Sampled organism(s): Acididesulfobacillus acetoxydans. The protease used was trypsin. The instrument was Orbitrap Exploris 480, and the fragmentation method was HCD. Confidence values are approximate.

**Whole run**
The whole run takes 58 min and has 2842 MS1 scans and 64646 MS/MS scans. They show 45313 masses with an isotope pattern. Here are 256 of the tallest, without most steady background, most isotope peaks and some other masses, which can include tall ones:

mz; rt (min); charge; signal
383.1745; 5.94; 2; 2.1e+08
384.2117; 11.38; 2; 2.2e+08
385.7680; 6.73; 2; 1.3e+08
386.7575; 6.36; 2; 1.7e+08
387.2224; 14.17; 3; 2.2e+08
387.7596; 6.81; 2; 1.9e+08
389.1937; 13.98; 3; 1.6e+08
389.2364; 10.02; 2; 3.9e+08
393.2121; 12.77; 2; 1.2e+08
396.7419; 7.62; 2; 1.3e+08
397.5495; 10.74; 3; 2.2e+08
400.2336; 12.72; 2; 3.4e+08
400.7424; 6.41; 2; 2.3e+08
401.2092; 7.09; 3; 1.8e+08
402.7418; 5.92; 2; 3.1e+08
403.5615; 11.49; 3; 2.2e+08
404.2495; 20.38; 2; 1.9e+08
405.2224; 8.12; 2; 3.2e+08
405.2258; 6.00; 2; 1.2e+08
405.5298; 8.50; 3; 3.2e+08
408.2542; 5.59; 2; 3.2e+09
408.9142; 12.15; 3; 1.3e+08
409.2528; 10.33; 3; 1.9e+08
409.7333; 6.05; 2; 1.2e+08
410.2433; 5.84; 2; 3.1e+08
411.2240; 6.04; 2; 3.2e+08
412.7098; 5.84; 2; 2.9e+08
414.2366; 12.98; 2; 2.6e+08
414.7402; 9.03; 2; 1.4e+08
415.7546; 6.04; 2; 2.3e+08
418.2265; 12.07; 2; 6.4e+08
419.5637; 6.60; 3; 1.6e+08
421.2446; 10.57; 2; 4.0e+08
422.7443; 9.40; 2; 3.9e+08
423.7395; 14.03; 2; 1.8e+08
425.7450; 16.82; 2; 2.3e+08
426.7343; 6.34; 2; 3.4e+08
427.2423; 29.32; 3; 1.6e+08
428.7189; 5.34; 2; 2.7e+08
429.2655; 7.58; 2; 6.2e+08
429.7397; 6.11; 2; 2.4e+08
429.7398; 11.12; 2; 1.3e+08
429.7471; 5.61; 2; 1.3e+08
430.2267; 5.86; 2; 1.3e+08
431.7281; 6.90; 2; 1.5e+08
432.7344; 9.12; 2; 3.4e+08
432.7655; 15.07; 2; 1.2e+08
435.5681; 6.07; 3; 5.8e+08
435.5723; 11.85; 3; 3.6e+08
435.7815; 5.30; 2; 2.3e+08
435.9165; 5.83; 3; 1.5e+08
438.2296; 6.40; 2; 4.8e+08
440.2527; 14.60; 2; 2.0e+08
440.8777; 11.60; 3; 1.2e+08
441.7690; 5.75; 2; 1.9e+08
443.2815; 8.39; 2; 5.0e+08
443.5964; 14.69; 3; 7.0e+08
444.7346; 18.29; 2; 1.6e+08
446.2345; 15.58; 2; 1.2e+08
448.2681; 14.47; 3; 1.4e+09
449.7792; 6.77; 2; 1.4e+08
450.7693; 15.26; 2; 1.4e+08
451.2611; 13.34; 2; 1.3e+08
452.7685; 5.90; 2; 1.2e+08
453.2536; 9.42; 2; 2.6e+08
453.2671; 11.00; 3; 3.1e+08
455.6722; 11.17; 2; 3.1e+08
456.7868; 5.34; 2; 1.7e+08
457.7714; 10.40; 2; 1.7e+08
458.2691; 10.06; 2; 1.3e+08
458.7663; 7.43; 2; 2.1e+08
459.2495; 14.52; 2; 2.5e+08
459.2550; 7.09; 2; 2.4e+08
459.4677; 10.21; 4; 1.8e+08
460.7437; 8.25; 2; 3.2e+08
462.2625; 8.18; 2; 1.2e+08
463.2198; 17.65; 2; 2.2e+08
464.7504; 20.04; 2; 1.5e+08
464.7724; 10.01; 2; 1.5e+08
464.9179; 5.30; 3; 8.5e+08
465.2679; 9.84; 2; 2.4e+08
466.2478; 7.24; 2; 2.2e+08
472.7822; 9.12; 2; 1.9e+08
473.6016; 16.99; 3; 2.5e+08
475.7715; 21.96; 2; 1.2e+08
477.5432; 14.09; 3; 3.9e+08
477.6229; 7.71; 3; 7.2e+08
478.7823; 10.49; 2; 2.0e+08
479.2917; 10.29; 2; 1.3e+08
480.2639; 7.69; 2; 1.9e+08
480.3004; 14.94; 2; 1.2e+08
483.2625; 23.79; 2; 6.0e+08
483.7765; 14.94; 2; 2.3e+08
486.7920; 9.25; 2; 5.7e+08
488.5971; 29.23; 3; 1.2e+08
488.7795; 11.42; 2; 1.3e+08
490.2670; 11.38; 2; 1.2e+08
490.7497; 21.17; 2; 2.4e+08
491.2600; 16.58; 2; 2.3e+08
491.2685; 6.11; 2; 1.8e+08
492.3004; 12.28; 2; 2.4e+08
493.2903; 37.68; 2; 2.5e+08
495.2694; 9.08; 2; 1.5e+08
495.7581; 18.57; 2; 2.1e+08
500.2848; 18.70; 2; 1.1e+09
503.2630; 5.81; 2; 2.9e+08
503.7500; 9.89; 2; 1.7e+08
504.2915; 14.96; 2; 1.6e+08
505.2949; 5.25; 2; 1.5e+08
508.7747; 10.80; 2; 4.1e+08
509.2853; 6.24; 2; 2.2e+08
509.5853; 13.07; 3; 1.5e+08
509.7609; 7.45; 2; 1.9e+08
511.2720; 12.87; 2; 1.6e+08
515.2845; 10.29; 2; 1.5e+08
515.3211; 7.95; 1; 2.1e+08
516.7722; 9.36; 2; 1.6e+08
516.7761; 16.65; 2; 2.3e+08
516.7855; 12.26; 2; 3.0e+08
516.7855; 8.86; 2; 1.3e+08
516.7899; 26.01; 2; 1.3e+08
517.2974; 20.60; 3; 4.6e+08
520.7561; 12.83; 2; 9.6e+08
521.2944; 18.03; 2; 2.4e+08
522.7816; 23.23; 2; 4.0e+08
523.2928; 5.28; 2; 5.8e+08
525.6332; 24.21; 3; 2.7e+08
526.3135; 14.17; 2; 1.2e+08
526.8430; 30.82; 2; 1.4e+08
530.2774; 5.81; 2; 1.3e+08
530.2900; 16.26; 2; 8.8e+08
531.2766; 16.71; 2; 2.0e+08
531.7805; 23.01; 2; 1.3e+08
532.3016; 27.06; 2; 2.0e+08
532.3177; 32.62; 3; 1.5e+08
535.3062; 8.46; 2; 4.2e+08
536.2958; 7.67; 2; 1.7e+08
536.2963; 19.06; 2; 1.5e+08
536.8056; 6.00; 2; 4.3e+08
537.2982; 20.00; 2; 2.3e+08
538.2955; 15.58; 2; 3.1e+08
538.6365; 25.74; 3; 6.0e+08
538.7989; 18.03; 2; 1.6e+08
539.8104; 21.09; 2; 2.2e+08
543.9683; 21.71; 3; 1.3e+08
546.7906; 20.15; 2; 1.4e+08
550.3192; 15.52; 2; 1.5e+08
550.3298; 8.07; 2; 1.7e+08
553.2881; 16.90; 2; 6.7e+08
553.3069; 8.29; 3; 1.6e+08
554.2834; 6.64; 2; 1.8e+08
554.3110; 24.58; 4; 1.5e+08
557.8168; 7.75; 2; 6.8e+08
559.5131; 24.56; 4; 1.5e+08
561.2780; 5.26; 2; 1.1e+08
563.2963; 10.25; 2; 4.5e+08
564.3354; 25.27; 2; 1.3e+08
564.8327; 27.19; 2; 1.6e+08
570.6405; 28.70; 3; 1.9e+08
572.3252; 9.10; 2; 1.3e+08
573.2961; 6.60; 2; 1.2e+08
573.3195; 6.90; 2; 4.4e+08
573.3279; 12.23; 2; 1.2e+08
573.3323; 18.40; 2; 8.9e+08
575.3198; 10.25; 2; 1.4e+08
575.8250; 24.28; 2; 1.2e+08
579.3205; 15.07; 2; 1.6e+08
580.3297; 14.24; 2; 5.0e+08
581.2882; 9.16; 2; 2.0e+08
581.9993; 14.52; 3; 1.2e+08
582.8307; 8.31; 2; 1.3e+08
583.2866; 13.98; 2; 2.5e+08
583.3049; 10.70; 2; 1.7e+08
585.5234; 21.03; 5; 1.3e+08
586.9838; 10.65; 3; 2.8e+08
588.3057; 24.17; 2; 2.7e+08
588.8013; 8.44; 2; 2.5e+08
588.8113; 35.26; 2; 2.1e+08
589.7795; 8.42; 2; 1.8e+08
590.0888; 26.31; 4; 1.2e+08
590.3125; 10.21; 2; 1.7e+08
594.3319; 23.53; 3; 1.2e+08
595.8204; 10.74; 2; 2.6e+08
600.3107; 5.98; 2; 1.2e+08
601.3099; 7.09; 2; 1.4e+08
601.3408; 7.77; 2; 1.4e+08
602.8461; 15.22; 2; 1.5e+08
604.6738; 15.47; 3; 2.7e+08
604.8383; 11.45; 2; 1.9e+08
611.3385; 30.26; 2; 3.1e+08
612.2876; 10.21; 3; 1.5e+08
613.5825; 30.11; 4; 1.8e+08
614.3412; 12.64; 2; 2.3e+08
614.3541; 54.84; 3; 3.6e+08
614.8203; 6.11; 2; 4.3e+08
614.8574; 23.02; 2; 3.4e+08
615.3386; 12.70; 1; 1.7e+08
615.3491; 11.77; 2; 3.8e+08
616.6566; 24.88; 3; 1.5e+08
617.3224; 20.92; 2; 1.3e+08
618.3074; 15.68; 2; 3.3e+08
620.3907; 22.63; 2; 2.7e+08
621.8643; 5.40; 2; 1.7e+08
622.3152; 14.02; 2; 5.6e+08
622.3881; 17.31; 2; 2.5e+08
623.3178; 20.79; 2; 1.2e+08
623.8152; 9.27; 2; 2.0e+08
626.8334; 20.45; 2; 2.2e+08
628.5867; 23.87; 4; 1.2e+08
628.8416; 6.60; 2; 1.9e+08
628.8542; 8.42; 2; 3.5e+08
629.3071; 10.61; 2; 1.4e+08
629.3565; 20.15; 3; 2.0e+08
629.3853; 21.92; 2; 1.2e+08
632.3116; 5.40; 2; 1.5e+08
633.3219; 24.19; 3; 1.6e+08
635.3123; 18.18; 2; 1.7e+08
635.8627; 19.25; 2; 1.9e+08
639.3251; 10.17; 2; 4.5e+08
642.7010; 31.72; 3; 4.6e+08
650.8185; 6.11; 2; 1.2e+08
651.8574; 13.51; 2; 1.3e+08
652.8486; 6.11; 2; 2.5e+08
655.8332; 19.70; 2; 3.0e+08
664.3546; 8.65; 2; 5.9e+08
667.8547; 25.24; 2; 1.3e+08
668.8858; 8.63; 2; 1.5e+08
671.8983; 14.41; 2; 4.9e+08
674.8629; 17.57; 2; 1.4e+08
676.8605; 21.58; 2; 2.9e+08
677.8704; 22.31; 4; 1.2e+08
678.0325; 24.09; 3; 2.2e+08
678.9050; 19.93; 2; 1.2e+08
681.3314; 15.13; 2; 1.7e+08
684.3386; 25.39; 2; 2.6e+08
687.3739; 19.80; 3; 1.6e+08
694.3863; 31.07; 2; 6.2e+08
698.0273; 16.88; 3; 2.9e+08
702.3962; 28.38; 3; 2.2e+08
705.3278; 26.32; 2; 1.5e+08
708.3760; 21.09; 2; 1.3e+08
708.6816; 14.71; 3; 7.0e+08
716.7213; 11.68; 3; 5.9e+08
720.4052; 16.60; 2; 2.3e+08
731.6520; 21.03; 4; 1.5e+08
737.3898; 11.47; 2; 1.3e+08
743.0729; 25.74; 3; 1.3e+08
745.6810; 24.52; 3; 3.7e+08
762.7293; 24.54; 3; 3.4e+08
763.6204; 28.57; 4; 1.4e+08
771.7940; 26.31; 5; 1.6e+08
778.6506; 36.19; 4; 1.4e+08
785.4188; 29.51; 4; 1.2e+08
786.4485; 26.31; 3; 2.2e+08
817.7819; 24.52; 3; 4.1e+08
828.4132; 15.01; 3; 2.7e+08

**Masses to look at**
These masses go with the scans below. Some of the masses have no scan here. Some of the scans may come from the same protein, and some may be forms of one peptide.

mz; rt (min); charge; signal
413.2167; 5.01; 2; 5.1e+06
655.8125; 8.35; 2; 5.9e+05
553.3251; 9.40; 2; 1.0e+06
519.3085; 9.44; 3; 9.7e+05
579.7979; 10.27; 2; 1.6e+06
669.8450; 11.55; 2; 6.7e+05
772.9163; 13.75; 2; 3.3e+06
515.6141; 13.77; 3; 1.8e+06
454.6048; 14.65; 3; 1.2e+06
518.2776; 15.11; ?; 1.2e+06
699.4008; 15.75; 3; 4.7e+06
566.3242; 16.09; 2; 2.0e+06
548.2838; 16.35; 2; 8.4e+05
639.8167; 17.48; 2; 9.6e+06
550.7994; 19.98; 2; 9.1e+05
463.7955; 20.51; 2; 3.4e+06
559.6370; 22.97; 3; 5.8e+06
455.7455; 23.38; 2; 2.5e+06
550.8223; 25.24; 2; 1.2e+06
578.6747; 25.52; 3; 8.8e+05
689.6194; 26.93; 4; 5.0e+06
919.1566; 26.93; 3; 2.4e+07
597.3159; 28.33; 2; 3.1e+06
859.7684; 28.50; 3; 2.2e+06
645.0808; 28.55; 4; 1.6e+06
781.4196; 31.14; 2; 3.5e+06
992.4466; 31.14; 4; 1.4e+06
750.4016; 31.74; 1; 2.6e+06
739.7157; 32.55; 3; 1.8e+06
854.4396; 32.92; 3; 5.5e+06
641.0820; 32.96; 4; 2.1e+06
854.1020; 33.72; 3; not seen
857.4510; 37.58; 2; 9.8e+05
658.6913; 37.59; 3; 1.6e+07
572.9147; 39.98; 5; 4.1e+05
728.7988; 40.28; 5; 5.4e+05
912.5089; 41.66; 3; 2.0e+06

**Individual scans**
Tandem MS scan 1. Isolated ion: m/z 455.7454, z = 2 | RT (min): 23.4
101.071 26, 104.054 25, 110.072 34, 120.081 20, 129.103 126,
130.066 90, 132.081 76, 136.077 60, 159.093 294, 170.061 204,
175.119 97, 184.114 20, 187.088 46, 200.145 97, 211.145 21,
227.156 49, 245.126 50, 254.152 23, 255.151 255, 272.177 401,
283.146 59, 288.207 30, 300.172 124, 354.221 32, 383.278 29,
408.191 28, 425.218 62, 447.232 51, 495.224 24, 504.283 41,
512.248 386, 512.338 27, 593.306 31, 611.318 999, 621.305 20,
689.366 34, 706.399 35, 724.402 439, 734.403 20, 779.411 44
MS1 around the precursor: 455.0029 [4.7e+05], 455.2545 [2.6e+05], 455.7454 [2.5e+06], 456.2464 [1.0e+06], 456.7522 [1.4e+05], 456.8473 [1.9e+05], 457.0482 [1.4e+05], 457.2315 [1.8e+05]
Leading candidate: WLVSYSR [0.99]
Peak labels: y1 (175.12), y3 (425.22), y4 (512.25), y5 (611.32), y6 (724.40), b2 (300.17), y2-NH3 (245.13), y3-NH3 (408.19), y4-NH3 (495.22), y5-H2O (593.31), y6-H2O (706.40), a2 (272.18), p-NH3(2+) (447.23), immonium Y (136.08), immonium W (159.09)

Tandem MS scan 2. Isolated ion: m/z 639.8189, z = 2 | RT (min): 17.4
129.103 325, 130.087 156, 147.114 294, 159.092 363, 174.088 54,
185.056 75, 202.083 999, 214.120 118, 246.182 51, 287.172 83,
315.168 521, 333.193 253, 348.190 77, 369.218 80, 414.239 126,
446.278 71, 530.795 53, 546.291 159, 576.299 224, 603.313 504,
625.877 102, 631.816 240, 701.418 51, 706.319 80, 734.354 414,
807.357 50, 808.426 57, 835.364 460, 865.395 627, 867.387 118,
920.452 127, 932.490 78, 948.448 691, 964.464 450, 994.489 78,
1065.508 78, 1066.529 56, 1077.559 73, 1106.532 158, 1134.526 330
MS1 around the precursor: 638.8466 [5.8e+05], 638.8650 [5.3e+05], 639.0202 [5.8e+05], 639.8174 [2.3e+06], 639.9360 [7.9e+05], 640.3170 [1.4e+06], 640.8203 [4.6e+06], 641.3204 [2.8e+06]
Leading candidate: SNIVMMGPTGSGK [0.99]
Peak labels: y1 (147.11), y4 (348.19), y6 (546.29), y7 (603.31), y8 (734.35), y9 (865.40), y10 (964.46), y11 (1077.56), b2 (202.08), b3 (315.17), b4 (414.24), y1-H2O (129.10), y1-NH3 (130.09), b2-NH3 (185.06), a2 (174.09), a3 (287.17)

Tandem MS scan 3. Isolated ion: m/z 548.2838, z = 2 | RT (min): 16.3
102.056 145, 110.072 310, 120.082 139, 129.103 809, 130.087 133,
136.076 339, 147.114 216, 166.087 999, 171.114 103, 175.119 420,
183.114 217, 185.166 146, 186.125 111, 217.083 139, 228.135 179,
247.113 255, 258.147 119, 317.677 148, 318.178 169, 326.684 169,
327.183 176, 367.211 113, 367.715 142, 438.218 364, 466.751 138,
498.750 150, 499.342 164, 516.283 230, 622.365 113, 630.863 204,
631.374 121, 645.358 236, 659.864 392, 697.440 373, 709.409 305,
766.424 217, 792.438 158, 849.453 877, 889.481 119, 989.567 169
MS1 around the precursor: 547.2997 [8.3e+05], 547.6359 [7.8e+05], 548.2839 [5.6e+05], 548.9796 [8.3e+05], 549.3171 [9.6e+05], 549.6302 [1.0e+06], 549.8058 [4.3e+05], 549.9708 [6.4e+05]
Leading candidate: VM[Oxidation]GFGAEIQK [0.99]
Peak labels: y1 (147.11), y6 (645.36), y7 (792.44), y8 (849.45), y9(2+) (498.75), b2 (247.11), y1-H2O (129.10), y1-NH3 (130.09), y2-NH3 (258.15), y9-CH4SO(2+) (466.75), b2-CH4SO (183.11), p-CH4SO(2+) (516.28), immonium E (102.06), immonium F (120.08)

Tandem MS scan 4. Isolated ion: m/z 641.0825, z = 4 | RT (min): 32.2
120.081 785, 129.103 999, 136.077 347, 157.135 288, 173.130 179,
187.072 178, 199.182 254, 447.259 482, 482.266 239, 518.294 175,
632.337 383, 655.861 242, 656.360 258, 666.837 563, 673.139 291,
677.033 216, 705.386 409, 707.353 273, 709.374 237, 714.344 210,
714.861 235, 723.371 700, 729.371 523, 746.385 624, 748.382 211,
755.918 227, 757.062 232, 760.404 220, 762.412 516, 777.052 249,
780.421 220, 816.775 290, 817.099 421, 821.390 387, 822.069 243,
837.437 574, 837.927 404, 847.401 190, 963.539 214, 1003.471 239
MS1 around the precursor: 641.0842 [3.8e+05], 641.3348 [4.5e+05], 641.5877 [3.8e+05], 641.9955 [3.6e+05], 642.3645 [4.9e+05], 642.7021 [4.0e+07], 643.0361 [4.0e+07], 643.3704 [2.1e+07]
Leading candidate: SEKTMQEKLAGELLDAANNAGGSVK [0.90]
Peak labels: y5 (447.26), y6 (518.29), y7 (632.34), y8 (746.39), y11 (1003.47), b12(2+) (666.84), b13(2+) (723.37), b15(2+) (837.44), y1-H2O (129.10), b13-NH3(2+) (714.86)

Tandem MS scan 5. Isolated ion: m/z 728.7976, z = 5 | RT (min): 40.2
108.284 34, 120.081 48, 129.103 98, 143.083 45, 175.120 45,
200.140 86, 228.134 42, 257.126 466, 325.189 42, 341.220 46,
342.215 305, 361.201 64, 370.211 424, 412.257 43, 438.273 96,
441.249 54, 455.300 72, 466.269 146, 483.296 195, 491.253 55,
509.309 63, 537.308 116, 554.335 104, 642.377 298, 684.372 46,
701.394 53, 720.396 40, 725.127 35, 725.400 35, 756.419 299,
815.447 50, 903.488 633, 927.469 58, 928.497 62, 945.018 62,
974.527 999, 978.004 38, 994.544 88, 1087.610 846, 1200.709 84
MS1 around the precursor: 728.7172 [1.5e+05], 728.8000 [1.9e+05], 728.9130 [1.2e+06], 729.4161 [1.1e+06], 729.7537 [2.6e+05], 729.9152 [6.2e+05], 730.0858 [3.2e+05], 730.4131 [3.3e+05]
Leading candidate: unknown
Several fragments fit a peptide of similar m/z: AANILAFNPALWR (2+, m/z 728.91): b2 (143.08), y1 (175.12), b3 (257.13), y2 (361.20), b4 (370.21), b5 (483.30), b7 (701.39), y6 (756.42), b8 (815.45), y7 (903.49), y8 (974.53), y9 (1087.61)

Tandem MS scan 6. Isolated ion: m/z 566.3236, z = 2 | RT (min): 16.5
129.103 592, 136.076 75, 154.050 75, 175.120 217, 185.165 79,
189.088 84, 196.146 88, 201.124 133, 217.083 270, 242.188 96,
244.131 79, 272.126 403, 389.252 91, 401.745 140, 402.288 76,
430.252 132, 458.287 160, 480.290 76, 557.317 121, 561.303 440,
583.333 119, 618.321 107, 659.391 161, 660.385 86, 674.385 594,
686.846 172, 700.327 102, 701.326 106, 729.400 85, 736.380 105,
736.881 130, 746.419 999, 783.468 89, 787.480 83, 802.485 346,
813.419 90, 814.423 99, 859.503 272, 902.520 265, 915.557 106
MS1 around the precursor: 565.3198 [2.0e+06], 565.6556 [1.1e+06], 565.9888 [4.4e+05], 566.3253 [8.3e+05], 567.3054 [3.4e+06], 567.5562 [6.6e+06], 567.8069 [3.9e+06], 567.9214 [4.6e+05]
Leading candidate: SEIKIGDTLR [0.99]
Peak labels: y1 (175.12), y3 (389.25), y5 (561.30), y6 (674.39), y7 (802.49), y7(2+) (401.75), y8 (915.56), y8(2+) (458.29), b2 (217.08), a2 (189.09), p-H2O(2+) (557.32)

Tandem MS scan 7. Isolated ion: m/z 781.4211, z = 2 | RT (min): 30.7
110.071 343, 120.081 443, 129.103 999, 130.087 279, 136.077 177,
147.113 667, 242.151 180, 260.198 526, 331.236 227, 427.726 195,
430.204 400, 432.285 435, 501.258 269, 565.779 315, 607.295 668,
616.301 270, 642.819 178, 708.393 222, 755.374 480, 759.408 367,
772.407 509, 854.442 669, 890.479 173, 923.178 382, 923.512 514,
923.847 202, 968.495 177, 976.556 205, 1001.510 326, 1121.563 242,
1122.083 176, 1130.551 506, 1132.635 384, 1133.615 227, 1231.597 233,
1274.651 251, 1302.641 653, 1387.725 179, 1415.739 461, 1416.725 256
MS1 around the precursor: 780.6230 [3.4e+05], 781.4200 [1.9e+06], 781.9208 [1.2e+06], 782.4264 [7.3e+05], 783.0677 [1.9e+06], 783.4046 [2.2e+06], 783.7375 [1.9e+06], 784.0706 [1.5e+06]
Leading candidate: TGRDPVEVFETALK [0.99]
Peak labels: y1 (147.11), y2 (260.20), y3 (331.24), y4 (432.29), y6 (708.39), y10 (1132.64), b4 (430.20), b7 (755.37), b8 (854.44), b8(2+) (427.73), b9 (1001.51), b9(2+) (501.26), b10 (1130.55), b10(2+) (565.78), b11 (1231.60), b11(2+) (616.30), b12 (1302.64), b13 (1415.74), y1-H2O (129.10), y1-NH3 (130.09), b11-H2O(2+) (607.30), b12-H2O(2+) (642.82), a12 (1274.65), a13 (1387.73), p-H2O(2+) (772.41), immonium F (120.08)

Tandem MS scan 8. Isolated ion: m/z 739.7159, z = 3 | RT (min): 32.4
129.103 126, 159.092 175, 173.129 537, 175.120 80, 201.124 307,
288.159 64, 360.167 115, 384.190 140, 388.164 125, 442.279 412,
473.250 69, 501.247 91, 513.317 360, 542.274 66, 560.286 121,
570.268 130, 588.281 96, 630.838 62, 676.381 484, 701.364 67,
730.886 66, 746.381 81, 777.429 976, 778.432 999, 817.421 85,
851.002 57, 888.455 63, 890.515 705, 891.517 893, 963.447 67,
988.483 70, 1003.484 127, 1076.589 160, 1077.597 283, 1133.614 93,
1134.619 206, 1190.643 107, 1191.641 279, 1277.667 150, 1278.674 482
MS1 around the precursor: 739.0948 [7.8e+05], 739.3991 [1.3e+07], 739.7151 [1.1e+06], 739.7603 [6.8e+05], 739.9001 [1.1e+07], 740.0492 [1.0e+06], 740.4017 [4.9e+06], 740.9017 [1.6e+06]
Leading candidate: TMQEKLAGELLDAANNAGGSVK [0.60]
Peak labels: y8 (746.38), y9 (817.42), y10 (888.46), y11 (1003.48), b9 (988.48), y1-H2O (129.10)
Probable co-eluting peptide: SLSGGWLTYAPVAR (2+, m/z 739.40): y1 (175.12), b2 (201.12), b3 (288.16), y4 (442.28), y5 (513.32), b6 (588.28), y6 (676.38), b7 (701.36), y7 (777.43), y8 (890.52), y9 (1076.59), y10 (1133.61), y11 (1190.64), y12 (1277.67)

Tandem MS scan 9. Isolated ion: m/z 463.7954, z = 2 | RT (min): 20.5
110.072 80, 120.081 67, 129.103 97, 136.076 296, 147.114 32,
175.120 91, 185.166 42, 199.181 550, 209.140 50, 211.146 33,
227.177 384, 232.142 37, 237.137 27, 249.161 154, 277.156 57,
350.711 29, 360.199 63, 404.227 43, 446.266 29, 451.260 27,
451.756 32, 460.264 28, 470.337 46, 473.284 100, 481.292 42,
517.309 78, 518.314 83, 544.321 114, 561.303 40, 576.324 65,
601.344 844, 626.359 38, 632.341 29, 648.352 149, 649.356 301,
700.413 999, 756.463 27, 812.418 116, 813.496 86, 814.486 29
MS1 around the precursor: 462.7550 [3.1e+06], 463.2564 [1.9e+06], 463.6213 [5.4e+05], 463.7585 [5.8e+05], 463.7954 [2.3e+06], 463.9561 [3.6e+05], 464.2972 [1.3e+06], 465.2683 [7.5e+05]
Leading candidate: LLVGALQGR [0.99]
Peak labels: y1 (175.12), y2 (232.14), y3 (360.20), y4 (473.28), y5 (544.32), y6 (601.34), y7 (700.41), y7(2+) (350.71), y8 (813.50), b2 (227.18), a2 (199.18)

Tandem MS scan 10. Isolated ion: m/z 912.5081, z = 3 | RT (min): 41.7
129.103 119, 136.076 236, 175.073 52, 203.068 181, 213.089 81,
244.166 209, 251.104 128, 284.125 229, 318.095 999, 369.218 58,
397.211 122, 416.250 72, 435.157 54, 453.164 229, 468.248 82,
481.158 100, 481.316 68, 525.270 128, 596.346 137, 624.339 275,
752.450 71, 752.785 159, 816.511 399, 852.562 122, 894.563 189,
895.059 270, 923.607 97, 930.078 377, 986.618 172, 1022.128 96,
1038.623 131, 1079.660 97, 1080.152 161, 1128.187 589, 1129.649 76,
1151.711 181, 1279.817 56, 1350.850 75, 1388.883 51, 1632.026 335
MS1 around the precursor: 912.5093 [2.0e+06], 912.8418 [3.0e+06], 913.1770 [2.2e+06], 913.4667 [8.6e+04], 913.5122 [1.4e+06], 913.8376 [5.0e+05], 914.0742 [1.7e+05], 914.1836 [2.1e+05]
Leading candidate: SDDYPDALAGVPLAAKLDAPILLTAPK [0.99]
Peak labels: y2 (244.17), y4 (416.25), y8 (852.56), y9 (923.61), y10 (1038.62), y11 (1151.71), y12 (1279.82), y13 (1350.85), y16 (1632.03), y16(2+) (816.51), y18(2+) (894.56), y19(2+) (930.08), y20(2+) (986.62), y21(2+) (1022.13), y22(2+) (1079.66), y23(2+) (1128.19), b2 (203.07), b3 (318.10), b4 (481.16), y1-H2O (129.10), a2 (175.07), a4 (453.16), int. PD (213.09), int. PDA (284.13), int. PDAL (397.21), int. PDALA (468.25), int. PLAAK (481.32), int. PDALAG (525.27), immonium Y (136.08), y18(2+) isotope (895.06), y22(2+) isotope (1080.15)

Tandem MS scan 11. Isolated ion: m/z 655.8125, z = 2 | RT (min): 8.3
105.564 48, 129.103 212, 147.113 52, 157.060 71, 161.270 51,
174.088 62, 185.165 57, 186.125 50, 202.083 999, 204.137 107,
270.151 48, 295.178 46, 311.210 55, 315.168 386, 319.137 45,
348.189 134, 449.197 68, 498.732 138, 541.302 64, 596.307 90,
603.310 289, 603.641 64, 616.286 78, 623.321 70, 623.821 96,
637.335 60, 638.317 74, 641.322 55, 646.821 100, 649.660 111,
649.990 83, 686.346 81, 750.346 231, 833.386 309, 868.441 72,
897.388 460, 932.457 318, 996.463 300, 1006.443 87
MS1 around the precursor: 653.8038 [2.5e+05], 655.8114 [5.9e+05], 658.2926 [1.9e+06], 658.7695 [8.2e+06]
Against scan 2, this peptide measures about 31.99 Da heavier. Shared peaks include that scan's b2, b3, y1, y4 and y7. Moved by the same mass: scan 2's y9 to 897.39, y10 to 996.46.
Leading candidate: SNIVM[Oxidation]M[Oxidation]GPTGSGK [0.99]
Peak labels: y1 (147.11), y2 (204.14), y4 (348.19), y7 (603.31), y8 (750.35), y9 (897.39), y9(2+) (449.20), y10 (996.46), y10(2+) (498.73), b2 (202.08), b3 (315.17), y1-H2O (129.10), y2-H2O (186.13), y8-CH4SO (686.35), y9-CH4SO (833.39), y10-CH4SO (932.46), a2 (174.09)

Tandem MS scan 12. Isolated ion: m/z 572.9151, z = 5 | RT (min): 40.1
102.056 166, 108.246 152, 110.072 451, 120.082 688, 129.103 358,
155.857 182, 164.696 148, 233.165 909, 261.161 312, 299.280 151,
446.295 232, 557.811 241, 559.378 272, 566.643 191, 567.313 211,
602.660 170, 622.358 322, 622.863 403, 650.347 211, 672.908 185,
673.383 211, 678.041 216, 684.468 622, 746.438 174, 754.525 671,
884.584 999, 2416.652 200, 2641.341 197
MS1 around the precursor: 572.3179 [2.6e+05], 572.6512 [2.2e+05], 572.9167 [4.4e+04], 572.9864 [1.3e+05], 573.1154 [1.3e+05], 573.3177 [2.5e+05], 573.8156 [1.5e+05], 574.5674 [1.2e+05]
Leading candidate: unassigned

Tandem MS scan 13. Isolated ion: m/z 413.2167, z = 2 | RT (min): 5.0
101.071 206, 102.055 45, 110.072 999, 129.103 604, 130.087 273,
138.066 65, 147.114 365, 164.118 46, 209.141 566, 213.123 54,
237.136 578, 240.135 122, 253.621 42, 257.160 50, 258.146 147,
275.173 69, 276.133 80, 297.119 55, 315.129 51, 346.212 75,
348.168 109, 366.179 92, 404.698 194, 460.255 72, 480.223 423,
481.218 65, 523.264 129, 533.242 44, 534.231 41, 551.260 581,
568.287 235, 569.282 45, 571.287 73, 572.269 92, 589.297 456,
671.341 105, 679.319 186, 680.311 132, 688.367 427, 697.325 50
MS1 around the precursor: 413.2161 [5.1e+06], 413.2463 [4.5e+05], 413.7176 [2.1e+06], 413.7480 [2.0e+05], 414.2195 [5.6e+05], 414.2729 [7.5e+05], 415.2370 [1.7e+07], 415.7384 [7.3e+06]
Leading candidate: HVENAQK [0.99]
Peak labels: y1 (147.11), y2 (275.17), y3 (346.21), y4 (460.26), y5 (589.30), y6 (688.37), b2 (237.14), b3 (366.18), b4 (480.22), b5 (551.26), b5(2+) (276.13), b6 (679.32), y1-H2O (129.10), y1-NH3 (130.09), y2-H2O (257.16), y2-NH3 (258.15), y5-H2O (571.29), y5-NH3 (572.27), y6-NH3 (671.34), b3-H2O (348.17), b5-NH3 (534.23), a2 (209.14), a5 (523.26), immonium Q (101.07), immonium E (102.06), immonium H (110.07)

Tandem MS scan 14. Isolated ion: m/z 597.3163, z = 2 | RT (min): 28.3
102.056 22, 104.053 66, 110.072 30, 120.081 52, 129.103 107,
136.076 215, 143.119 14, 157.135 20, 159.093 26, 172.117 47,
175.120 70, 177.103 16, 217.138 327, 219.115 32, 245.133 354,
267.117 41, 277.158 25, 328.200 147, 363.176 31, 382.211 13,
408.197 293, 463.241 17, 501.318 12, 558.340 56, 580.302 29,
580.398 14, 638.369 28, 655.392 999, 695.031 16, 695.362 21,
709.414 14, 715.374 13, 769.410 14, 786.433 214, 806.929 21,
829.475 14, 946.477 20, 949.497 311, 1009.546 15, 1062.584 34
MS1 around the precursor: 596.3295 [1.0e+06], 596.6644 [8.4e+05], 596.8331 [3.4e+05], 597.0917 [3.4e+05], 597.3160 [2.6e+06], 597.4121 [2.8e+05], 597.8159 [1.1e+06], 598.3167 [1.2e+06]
Leading candidate: MLYMPGGGLVR [0.99]
Peak labels: y1 (175.12), y5 (501.32), y6 (558.34), y7 (655.39), y7(2+) (328.20), y8 (786.43), y9 (949.50), y10 (1062.58), b2 (245.13), b3 (408.20), y7-NH3 (638.37), y8-NH3 (769.41), a2 (217.14), int. LY (277.16), int. PGGGL (382.21), immonium M (104.05), immonium Y (136.08)

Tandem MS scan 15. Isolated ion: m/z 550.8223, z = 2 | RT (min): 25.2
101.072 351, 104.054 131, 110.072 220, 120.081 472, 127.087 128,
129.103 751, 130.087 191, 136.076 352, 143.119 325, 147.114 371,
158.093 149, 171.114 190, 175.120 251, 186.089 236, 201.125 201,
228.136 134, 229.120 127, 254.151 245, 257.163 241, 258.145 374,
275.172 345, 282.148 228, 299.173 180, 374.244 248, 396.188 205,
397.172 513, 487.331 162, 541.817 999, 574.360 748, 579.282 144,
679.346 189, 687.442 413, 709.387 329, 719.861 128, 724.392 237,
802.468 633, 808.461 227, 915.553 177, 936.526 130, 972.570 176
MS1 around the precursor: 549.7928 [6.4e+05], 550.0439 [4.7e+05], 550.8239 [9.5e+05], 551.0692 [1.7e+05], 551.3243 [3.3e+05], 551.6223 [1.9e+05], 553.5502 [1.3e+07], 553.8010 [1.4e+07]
Leading candidate: QGIDLSLVQK [0.99]
Peak labels: y1 (147.11), y2 (275.17), y3 (374.24), y4 (487.33), y5 (574.36), y6 (687.44), y7 (802.47), y8 (915.55), y9 (972.57), b2 (186.09), b3 (299.17), y1-H2O (129.10), y1-NH3 (130.09), y2-H2O (257.16), y2-NH3 (258.15), b3-NH3 (282.15), b4-H2O (396.19), b4-NH3 (397.17), b7-H2O (709.39), b8-H2O (808.46), b9-H2O (936.53), a1 (101.07), a2 (158.09), p-H2O(2+) (541.82), int. GI-CO (143.12), int. GI (171.11), int. LS (201.13), int. VQ (228.14), int. ID (229.12)

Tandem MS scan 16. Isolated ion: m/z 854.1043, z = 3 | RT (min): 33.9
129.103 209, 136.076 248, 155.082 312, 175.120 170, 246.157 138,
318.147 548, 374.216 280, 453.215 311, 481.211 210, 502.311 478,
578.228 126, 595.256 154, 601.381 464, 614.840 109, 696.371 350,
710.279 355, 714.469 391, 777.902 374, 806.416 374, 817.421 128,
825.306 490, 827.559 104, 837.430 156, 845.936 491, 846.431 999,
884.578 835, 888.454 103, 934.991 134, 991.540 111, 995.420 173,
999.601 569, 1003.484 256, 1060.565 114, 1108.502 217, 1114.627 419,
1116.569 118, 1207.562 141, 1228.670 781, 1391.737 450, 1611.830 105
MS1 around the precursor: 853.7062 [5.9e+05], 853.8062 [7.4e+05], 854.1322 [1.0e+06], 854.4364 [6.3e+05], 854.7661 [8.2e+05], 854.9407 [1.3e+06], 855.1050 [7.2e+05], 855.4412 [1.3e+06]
Leading candidate: SEKTM[Oxidation]Q[Ammonia-loss]EKLAGELLDAANNAGGSVK [0.35]
Peak labels: y9 (817.42), y10 (888.45), y11 (1003.48), y12 (1116.57), b8(2+) (481.21), b24(2+) (1207.56), y1-H2O (129.10)

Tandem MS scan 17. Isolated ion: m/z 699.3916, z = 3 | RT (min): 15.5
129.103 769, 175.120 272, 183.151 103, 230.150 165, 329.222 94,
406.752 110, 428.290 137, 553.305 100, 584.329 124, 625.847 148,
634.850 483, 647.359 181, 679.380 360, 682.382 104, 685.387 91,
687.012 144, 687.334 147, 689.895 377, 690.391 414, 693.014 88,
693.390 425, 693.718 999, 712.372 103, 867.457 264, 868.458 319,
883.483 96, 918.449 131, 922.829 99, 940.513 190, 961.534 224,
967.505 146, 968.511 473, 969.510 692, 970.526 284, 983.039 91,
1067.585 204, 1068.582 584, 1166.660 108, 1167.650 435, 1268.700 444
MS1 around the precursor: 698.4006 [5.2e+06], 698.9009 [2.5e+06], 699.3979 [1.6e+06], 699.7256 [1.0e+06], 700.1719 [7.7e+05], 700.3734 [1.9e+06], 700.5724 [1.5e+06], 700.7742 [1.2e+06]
Leading candidate: RVGGANYQVPIEVRPERR [0.90]
Peak labels: y1 (175.12), y6(2+) (406.75), y11(2+) (689.90), y17(2+) (970.53), y17(3+) (647.36), b16(2+) (883.48), b17(2+) (961.53), p-H2O(3+) (693.39), p-NH3(3+) (693.72), y11(2+) isotope (690.39)

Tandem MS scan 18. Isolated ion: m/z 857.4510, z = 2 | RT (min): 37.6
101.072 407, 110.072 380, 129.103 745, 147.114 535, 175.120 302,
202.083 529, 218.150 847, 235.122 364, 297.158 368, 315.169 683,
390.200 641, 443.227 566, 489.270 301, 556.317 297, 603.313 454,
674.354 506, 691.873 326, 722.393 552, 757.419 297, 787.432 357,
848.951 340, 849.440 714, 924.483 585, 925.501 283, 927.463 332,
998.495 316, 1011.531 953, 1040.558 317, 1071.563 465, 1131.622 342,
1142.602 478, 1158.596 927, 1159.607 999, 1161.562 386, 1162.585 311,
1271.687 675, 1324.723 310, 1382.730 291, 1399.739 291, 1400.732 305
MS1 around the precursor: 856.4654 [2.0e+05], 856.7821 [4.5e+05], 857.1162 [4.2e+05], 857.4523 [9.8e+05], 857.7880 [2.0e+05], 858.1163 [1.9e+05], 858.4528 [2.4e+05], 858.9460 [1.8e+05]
Leading candidate: NSLQLFSHLANVGDAK [0.99]
Peak labels: y1 (147.11), y2 (218.15), y4 (390.20), y5 (489.27), y6 (603.31), y7 (674.35), y8 (787.43), y9 (924.48), y10 (1011.53), y11 (1158.60), y12 (1271.69), y13 (1399.74), b2 (202.08), b3 (315.17), b4 (443.23), b5 (556.32), b8 (927.46), b9 (1040.56), b12 (1324.72), y1-H2O (129.10), y13-NH3 (1382.73), y13-NH3(2+) (691.87), b3-H2O (297.16), p-NH3(2+) (848.95), immonium Q (101.07), immonium H (110.07), y11 isotope (1159.61), y13 isotope (1400.73)

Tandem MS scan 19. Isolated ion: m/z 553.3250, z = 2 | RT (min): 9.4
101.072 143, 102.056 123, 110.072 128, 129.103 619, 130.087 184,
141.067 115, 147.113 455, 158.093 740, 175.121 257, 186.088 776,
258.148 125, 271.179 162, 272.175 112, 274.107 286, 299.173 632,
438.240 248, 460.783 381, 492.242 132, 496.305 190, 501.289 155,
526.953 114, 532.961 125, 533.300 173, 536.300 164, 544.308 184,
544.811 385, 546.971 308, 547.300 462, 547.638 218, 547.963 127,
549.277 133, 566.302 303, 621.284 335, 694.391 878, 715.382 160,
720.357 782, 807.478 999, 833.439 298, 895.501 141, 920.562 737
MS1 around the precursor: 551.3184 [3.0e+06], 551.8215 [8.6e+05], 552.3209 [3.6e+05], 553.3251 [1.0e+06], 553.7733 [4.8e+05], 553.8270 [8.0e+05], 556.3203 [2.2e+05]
Leading candidate: NALIKQYQK [0.99]
Peak labels: y1 (147.11), y3 (438.24), y4 (566.30), y5 (694.39), y6 (807.48), y7 (920.56), y7(2+) (460.78), y8(2+) (496.31), b2 (186.09), b3 (299.17), y1-H2O (129.10), y1-NH3 (130.09), y2-NH3 (258.15), y4-NH3 (549.28), a2 (158.09), a3 (271.18), p-NH3(2+) (544.81), immonium Q (101.07)
Probable co-eluting peptide: SGEIVEETSR (2+, m/z 553.77): y1 (175.12), b3 (274.11), y4 (492.24), y5 (621.28), y6 (720.36), y7 (833.44)

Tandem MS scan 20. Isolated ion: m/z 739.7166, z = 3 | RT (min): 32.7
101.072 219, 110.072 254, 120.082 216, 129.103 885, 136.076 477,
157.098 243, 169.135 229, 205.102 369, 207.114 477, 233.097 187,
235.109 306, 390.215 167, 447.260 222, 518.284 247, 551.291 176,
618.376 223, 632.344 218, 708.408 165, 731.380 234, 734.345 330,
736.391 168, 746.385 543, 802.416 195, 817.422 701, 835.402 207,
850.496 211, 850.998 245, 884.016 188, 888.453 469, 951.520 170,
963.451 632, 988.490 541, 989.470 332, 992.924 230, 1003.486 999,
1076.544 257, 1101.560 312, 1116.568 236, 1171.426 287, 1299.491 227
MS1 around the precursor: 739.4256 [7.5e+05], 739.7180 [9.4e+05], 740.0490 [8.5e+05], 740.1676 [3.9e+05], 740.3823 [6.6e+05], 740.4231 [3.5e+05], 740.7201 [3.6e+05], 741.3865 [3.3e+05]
Relative to scan 4, the neutral mass is about 344.17 Da lighter. Recurring here: scan 4's y5, y7, y8 and y11. Shifted by that mass, divided by the ion's charge: scan 4's b13(2+) to 551.29 (b10(2+) here).
Leading candidate: TMQEKLAGELLDAANNAGGSVK [0.99]
Peak labels: y5 (447.26), y7 (632.34), y8 (746.39), y9 (817.42), y10 (888.45), y11 (1003.49), y12 (1116.57), b2 (233.10), b6 (731.38), b7 (802.42), b9 (988.49), b10 (1101.56), b10(2+) (551.29), b14(2+) (736.39), y1-H2O (129.10), a2 (205.10), immonium Q (101.07)
Probable co-eluting peptide: PVTLVKERFPSKVGEVILGATSEQGGTR (4+, m/z 739.67): y4 (390.22), y7 (734.35), y8 (835.40), y10 (963.45), y11 (1076.54)

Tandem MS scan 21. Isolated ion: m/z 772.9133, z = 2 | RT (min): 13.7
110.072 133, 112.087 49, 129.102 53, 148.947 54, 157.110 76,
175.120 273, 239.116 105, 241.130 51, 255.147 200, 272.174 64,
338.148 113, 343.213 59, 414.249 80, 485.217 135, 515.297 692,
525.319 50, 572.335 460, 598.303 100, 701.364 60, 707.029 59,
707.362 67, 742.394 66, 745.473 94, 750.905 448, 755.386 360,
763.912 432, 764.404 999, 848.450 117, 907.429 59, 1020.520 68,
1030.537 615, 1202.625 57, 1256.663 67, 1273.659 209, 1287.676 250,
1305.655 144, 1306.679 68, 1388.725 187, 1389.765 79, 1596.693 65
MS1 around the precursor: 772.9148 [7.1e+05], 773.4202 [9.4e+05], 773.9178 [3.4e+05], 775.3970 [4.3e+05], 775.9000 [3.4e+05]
Leading candidate: RTPAVLYNDTAAPR [0.99]
Peak labels: y1 (175.12), y2 (272.17), y3 (343.21), y4 (414.25), y5 (515.30), y8 (907.43), y9 (1020.52), y12 (1287.68), y13 (1388.73), b5 (525.32), b9 (1030.54), b11 (1202.63), b12 (1273.66), y1-H2O (157.11), y2-NH3 (255.15), b2-NH3 (241.13), p-H2O(2+) (763.91), p-NH3(2+) (764.40), immonium R-NH3 (112.09)

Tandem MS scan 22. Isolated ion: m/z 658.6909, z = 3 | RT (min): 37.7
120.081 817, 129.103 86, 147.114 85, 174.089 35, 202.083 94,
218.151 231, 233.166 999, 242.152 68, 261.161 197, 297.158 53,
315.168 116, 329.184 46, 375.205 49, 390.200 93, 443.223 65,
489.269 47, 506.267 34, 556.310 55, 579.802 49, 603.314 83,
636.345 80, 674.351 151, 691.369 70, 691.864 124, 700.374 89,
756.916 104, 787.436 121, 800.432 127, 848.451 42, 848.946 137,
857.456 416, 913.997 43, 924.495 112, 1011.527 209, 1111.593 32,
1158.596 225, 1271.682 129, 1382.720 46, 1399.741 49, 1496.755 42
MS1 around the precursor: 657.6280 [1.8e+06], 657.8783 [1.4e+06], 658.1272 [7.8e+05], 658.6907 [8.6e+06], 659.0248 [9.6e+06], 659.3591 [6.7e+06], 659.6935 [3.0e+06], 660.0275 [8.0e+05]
Against scan 18, the neutral mass is about 260.16 Da heavier. Shared peaks include scan 18's y6, y7, y8, y9, y10, y11, y12 and y13.
Leading candidate: FINSLQLFSHLANVGDAK [0.99]
Peak labels: y1 (147.11), y2 (218.15), y4 (390.20), y5 (489.27), y6 (603.31), y7 (674.35), y8 (787.44), y9 (924.50), y10 (1011.53), y10(2+) (506.27), y11 (1158.60), y11(2+) (579.80), y12 (1271.68), y12(2+) (636.35), y13 (1399.74), y13(2+) (700.37), y14(2+) (756.92), y15(2+) (800.43), y16(2+) (857.46), y17(2+) (914.00), b2 (261.16), b3 (375.21), y1-H2O (129.10), y3-H2O (315.17), y13-NH3 (1382.72), y13-H2O(2+) (691.37), y13-NH3(2+) (691.86), y16-H2O(2+) (848.45), y16-NH3(2+) (848.95), a2 (233.17), int. NS-CO (174.09), int. NS (202.08), int. LQ (242.15), int. SLQ (329.18), immonium F (120.08)

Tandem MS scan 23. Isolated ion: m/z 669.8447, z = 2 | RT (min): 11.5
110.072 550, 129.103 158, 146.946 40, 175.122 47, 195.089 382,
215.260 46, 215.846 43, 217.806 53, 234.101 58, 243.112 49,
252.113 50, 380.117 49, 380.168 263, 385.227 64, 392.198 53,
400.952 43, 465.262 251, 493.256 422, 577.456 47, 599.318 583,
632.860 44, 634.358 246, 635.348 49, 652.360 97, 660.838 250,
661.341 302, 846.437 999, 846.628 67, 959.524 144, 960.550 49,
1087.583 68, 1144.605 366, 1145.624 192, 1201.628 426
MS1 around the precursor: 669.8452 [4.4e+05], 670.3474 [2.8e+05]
Leading candidate: HGGQIPDSATLSR [0.99]
Peak labels: y1 (175.12), y6 (634.36), y8 (846.44), y9 (959.52), y10 (1087.58), y11 (1144.61), y12 (1201.63), b2 (195.09), b3 (252.11), b4 (380.17), b5 (493.26), b3-H2O (234.10), a5 (465.26), p-H2O(2+) (660.84), p-NH3(2+) (661.34), int. GGQ (243.11), immonium H (110.07)

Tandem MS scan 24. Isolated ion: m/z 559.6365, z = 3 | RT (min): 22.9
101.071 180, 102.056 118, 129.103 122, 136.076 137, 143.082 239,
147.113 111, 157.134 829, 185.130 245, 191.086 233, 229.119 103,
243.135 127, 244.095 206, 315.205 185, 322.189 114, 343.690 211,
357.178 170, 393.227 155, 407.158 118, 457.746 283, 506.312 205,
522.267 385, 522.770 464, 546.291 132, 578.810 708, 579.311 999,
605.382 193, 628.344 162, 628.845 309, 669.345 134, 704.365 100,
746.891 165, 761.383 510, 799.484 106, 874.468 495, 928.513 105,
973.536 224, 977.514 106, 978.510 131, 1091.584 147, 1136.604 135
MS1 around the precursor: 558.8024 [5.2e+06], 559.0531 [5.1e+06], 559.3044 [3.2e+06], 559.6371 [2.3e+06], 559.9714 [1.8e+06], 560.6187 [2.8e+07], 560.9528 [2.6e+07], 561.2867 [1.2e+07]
Leading candidate: AILDQYVIGQDDAKK [0.99]
Peak labels: y1 (147.11), y7 (761.38), y8 (874.47), y10 (1136.60), y13(2+) (746.89), b2 (185.13), b6 (704.37), b9 (973.54), y1-H2O (129.10), a2 (157.13), int. LDQ (357.18), int. DQY (407.16), immonium Q (101.07), immonium Y (136.08)
Probable co-eluting peptide: AIHALVEDQVLEVEPGRNSR (4+, m/z 558.80): b3 (322.19), b4 (393.23), b5 (506.31), b6 (605.38), b9 (977.51)

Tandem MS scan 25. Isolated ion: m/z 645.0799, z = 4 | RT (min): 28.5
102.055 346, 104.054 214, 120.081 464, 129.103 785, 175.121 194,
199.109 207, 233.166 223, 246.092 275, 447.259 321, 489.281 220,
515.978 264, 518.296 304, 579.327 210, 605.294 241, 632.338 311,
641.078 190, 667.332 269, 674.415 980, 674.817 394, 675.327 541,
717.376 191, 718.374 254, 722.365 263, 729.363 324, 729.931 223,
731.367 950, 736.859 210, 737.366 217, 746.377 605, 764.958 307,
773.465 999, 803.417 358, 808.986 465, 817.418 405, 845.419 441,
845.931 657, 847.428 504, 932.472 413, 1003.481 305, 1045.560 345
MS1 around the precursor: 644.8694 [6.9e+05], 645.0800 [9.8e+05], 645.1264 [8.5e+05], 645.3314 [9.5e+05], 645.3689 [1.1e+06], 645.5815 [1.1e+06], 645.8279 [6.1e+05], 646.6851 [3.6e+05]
Against scan 4, this peptide measures about 15.99 Da heavier. Recurring here: scan 4's y5, y6, y7, y8 and y11. Shifted by that mass, divided by the ion's charge: scan 4's b12(2+) to 674.82, b13(2+) to 731.37, b15(2+) to 845.42.
Leading candidate: SEKTM[Oxidation]QEKLAGELLDAANNAGGSVK [0.90]
Peak labels: y5 (447.26), y6 (518.30), y7 (632.34), y8 (746.38), y9 (817.42), y11 (1003.48), b12(2+) (674.82), b13(2+) (731.37), b15(2+) (845.42), y1-H2O (129.10), y8-NH3 (729.36), b13-H2O(2+) (722.37), immonium E (102.06), immonium M (104.05)

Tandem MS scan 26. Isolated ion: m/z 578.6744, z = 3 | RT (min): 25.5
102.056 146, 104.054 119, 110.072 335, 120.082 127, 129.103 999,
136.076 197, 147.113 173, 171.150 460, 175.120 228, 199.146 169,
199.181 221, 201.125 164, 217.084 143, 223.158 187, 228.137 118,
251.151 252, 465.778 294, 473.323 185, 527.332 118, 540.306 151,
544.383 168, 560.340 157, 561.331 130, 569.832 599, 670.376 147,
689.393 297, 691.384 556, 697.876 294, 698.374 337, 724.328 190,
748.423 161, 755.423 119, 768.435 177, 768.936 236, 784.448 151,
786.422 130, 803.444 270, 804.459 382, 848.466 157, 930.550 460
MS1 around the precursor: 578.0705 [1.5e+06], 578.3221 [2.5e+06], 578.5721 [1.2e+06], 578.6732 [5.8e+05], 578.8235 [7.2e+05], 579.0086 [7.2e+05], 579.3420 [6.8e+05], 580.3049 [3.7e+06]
Leading candidate: VVTKFINQIMLDGKK [0.90]
Peak labels: y1 (147.11), y5 (560.34), y6 (691.38), y7 (804.46), y13(2+) (768.44), b2 (199.15), b8 (930.55), b8(2+) (465.78), y1-H2O (129.10), a2 (171.15), immonium M (104.05), immonium F (120.08), y13(2+) isotope (768.94)
Probable co-eluting peptide: HLTDEGAKLIVTDINSEAVKR (4+, m/z 578.07): y1 (175.12), b2 (251.15), y4 (473.32), y6 (689.39), b7 (724.33), y7 (803.44)

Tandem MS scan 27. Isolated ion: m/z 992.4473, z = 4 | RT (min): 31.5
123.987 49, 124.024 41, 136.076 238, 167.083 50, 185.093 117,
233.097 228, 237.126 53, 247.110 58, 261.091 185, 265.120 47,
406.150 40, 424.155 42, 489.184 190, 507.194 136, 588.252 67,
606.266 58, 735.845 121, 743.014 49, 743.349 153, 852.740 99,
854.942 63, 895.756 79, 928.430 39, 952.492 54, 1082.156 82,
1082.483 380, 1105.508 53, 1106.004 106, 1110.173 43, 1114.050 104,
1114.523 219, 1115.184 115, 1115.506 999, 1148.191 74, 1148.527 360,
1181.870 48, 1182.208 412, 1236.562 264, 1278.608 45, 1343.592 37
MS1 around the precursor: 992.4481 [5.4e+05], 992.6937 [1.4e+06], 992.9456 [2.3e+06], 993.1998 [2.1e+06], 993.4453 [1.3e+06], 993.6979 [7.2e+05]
Leading candidate: none found

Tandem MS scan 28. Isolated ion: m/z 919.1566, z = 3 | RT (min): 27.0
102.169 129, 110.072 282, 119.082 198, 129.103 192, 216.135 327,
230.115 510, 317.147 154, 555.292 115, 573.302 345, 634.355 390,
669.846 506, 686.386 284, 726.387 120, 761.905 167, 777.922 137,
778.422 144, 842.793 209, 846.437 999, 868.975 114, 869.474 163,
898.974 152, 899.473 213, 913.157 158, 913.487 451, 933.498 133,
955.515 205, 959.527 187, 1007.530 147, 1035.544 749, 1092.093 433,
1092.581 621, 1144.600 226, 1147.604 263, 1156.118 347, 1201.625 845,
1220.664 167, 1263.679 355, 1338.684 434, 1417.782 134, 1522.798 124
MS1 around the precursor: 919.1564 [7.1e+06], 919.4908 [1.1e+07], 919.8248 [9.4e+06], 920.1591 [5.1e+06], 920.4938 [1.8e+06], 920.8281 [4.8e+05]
Compared with scan 23, the neutral mass is about 1416.77 Da heavier. Recurring here: scan 23's y6, y8, y9, y11 and y12.
Leading candidate: TQSKQLGFETIALHGGQIPDSATLSR [0.99]
Peak labels: y6 (634.36), y8 (846.44), y9 (959.53), y11 (1144.60), y12 (1201.63), y13 (1338.68), y13(2+) (669.85), y14(2+) (726.39), y15 (1522.80), y15(2+) (761.91), y17(2+) (868.98), y18(2+) (933.50), y20(2+) (1035.54), y21(2+) (1092.09), y22(2+) (1156.12), y24(2+) (1263.68), b2 (230.12), b3 (317.15), b5 (573.30), b6 (686.39), b13 (1417.78), b14(2+) (777.92), b17(2+) (898.97), b18(2+) (955.52), y22-NH3(2+) (1147.60), b5-H2O (555.29), p-H2O(3+) (913.16), p-NH3(3+) (913.49), int. SK (216.14), immonium H (110.07), b14(2+) isotope (778.42), y17(2+) isotope (869.47), b17(2+) isotope (899.47)

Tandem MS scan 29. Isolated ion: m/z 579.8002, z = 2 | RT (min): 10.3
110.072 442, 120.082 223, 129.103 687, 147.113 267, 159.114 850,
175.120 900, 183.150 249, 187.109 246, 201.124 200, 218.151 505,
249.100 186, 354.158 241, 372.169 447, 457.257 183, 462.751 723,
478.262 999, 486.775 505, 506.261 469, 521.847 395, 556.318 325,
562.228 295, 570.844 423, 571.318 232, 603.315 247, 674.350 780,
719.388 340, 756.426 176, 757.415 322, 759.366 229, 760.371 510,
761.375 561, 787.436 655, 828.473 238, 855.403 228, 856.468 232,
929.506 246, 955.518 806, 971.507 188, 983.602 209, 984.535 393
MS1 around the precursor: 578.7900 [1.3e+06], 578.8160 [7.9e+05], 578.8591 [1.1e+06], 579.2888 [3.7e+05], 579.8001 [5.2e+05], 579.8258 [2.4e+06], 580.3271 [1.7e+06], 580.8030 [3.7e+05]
Compared with scan 18, the neutral mass is about 555.30 Da lighter. The peaks in common include that scan's y1, y2, y6, y7 and y8. Moved by the same mass: scan 18's b8 to 372.17 (b3 here).
Leading candidate: FSHLANVGDAK [0.99]
Peak labels: y1 (147.11), y2 (218.15), y6 (603.32), y7 (674.35), y8 (787.44), y9(2+) (462.75), b3 (372.17), y1-H2O (129.10), y2-NH3 (201.12), b3-H2O (354.16), immonium H (110.07), immonium F (120.08)

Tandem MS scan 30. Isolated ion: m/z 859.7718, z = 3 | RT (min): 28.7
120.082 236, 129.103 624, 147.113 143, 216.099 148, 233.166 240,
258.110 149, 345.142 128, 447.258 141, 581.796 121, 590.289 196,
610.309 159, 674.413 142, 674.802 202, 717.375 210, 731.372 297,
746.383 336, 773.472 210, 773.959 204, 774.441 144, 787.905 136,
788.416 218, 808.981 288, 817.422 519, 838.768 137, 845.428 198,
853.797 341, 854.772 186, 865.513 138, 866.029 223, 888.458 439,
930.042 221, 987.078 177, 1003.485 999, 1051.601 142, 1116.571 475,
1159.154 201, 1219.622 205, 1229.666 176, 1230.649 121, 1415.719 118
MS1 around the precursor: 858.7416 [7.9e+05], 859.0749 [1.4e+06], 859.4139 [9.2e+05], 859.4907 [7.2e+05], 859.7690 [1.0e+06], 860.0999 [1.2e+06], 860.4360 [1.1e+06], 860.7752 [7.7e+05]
The same neutral mass as scan 25, at another charge and at about the same time. Recurring here: that scan's b13(2+), b15(2+), y5, y8, y9 and y11.
Leading candidate: SEKTM[Oxidation]QEKLAGELLDAANNAGGSVK [0.90]
Peak labels: y1 (147.11), y5 (447.26), y8 (746.38), y9 (817.42), y10 (888.46), y11 (1003.49), y12 (1116.57), y13 (1229.67), y15 (1415.72), b10(2+) (581.80), b11(2+) (610.31), b13(2+) (731.37), b14(2+) (787.91), b15(2+) (845.43), y1-H2O (129.10), int. QE (258.11)

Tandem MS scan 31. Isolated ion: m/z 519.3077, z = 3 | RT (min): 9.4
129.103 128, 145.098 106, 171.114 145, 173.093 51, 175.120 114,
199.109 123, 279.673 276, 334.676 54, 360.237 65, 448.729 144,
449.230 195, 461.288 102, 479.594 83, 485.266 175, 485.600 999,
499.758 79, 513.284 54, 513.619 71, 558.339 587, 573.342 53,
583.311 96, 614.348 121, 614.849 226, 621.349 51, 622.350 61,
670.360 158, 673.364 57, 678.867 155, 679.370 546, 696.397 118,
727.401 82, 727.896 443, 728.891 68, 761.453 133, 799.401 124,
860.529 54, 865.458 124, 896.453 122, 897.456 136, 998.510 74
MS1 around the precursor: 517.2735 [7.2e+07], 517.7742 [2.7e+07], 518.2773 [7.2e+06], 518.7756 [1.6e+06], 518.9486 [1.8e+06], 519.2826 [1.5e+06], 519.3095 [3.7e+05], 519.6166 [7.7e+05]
Leading candidate: KEDPLLVTADKAKK [0.60]
Peak labels: y7 (761.45), y8 (860.53), b5 (583.31), b6 (696.40), y1-H2O (129.10), b6-NH3 (679.37)

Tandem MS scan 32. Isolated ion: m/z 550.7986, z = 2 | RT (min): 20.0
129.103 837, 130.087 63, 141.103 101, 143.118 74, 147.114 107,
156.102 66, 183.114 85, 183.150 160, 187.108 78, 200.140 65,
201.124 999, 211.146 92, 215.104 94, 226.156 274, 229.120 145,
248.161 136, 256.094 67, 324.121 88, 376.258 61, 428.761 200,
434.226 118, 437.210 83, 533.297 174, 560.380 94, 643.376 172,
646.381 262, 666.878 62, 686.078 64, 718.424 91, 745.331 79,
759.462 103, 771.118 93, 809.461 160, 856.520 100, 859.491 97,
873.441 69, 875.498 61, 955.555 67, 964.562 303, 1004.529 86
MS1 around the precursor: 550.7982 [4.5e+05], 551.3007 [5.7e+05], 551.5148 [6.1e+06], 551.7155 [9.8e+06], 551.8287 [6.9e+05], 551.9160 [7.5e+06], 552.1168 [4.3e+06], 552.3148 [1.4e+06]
Leading candidate: EDPLLVTADK [0.99]
Peak labels: y1 (147.11), y4 (434.23), y5 (533.30), y6 (646.38), y7 (759.46), y8 (856.52), y8(2+) (428.76), y1-H2O (129.10), y1-NH3 (130.09), b3-H2O (324.12), b4-H2O (437.21)

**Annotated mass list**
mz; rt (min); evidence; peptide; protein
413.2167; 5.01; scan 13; HVENAQK; O-succinylhomoserine sulfhydrylase (A0A8S0VW37)
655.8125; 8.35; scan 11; SNIVM[Oxidation]M[Oxidation]GPTGSGK; clpX
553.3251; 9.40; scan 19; NALIKQYQK; clpX
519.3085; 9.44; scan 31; KEDPLLVTADKAKK (uncertain); clpX, if the peptide is right
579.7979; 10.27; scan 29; FSHLANVGDAK; O-succinylhomoserine sulfhydrylase (A0A8S0VW37)
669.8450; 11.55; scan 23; HGGQIPDSATLSR; O-succinylhomoserine sulfhydrylase (A0A8S0VW37)
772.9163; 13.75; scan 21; RTPAVLYNDTAAPR; Formylmethanofuran dehydrogenase subunit E (A0A8S0Y2V8)
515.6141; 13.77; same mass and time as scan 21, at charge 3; RTPAVLYNDTAAPR; Formylmethanofuran dehydrogenase subunit E (A0A8S0Y2V8)
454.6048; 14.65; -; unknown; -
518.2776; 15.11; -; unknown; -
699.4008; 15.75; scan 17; RVGGANYQVPIEVRPERR; rpsG
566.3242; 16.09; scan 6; SEIKIGDTLR; clpX
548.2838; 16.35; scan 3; VM[Oxidation]GFGAEIQK; clpX
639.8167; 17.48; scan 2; SNIVMMGPTGSGK; clpX
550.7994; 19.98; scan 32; EDPLLVTADK; clpX
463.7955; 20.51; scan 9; LLVGALQGR; cbiA
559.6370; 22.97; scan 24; AILDQYVIGQDDAKK; clpX
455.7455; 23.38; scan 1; WLVSYSR; rpsG
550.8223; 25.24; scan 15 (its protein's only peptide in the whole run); QGIDLSLVQK; Amino acid permease-associated region (A0A8S0WF30) (rests on one peptide)
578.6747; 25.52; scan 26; VVTKFINQIMLDGKK; rpsG
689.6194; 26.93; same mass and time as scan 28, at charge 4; TQSKQLGFETIALHGGQIPDSATLSR; O-succinylhomoserine sulfhydrylase (A0A8S0VW37)
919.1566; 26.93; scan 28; TQSKQLGFETIALHGGQIPDSATLSR; O-succinylhomoserine sulfhydrylase (A0A8S0VW37)
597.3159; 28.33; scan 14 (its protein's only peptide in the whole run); MLYMPGGGLVR; Sugar isomerase (SIS) (A0A8S0XCB1) (rests on one peptide)
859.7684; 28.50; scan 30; SEKTM[Oxidation]QEKLAGELLDAANNAGGSVK; rpsG
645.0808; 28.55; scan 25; SEKTM[Oxidation]QEKLAGELLDAANNAGGSVK; rpsG
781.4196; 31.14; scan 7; TGRDPVEVFETALK; rpsG
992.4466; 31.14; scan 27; unknown; -
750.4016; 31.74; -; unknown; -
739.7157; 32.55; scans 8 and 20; TMQEKLAGELLDAANNAGGSVK; rpsG
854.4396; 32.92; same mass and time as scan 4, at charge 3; SEKTMQEKLAGELLDAANNAGGSVK; rpsG
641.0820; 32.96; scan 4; SEKTMQEKLAGELLDAANNAGGSVK; rpsG
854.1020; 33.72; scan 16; SEKTM[Oxidation]Q[Ammonia-loss]EKLAGELLDAANNAGGSVK (only a guess); rpsG, if the peptide is right
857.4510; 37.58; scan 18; NSLQLFSHLANVGDAK; O-succinylhomoserine sulfhydrylase (A0A8S0VW37)
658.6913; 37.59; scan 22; FINSLQLFSHLANVGDAK; O-succinylhomoserine sulfhydrylase (A0A8S0VW37)
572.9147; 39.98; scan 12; unknown; -
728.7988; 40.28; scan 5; unknown; -
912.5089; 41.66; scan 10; SDDYPDALAGVPLAAKLDAPILLTAPK; Lytic transglycosylase catalytic (A0A8S0XVF8)

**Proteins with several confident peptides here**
- Scans 1, 4, 7, 17, 20, 25, 26 and 30: 6 peptides of Small ribosomal subunit protein uS7 (rpsG, A0A8S0XVA0). These scans cover residues 22-36, 54-67, 79-96, 103-109 and 112-136 of its 156 residues. Scans 8 and 16 may belong here too.
- Scans 2, 3, 6, 11, 19, 24 and 32: 6 peptides of ATP-dependent Clp protease ATP-binding subunit ClpX (clpX, A0A8S0WKL2). These scans cover residues 69-83, 110-122, 263-272, 274-283, 326-334 and 402-411 of its 421 residues. Scan 31 may belong here too.
- Scans 13, 18, 22, 23, 28 and 29: 6 peptides of O-succinylhomoserine sulfhydrylase (DEACI_1036, A0A8S0VW37). These scans cover residues 2-27, 298-304 and 358-375 of its 429 residues.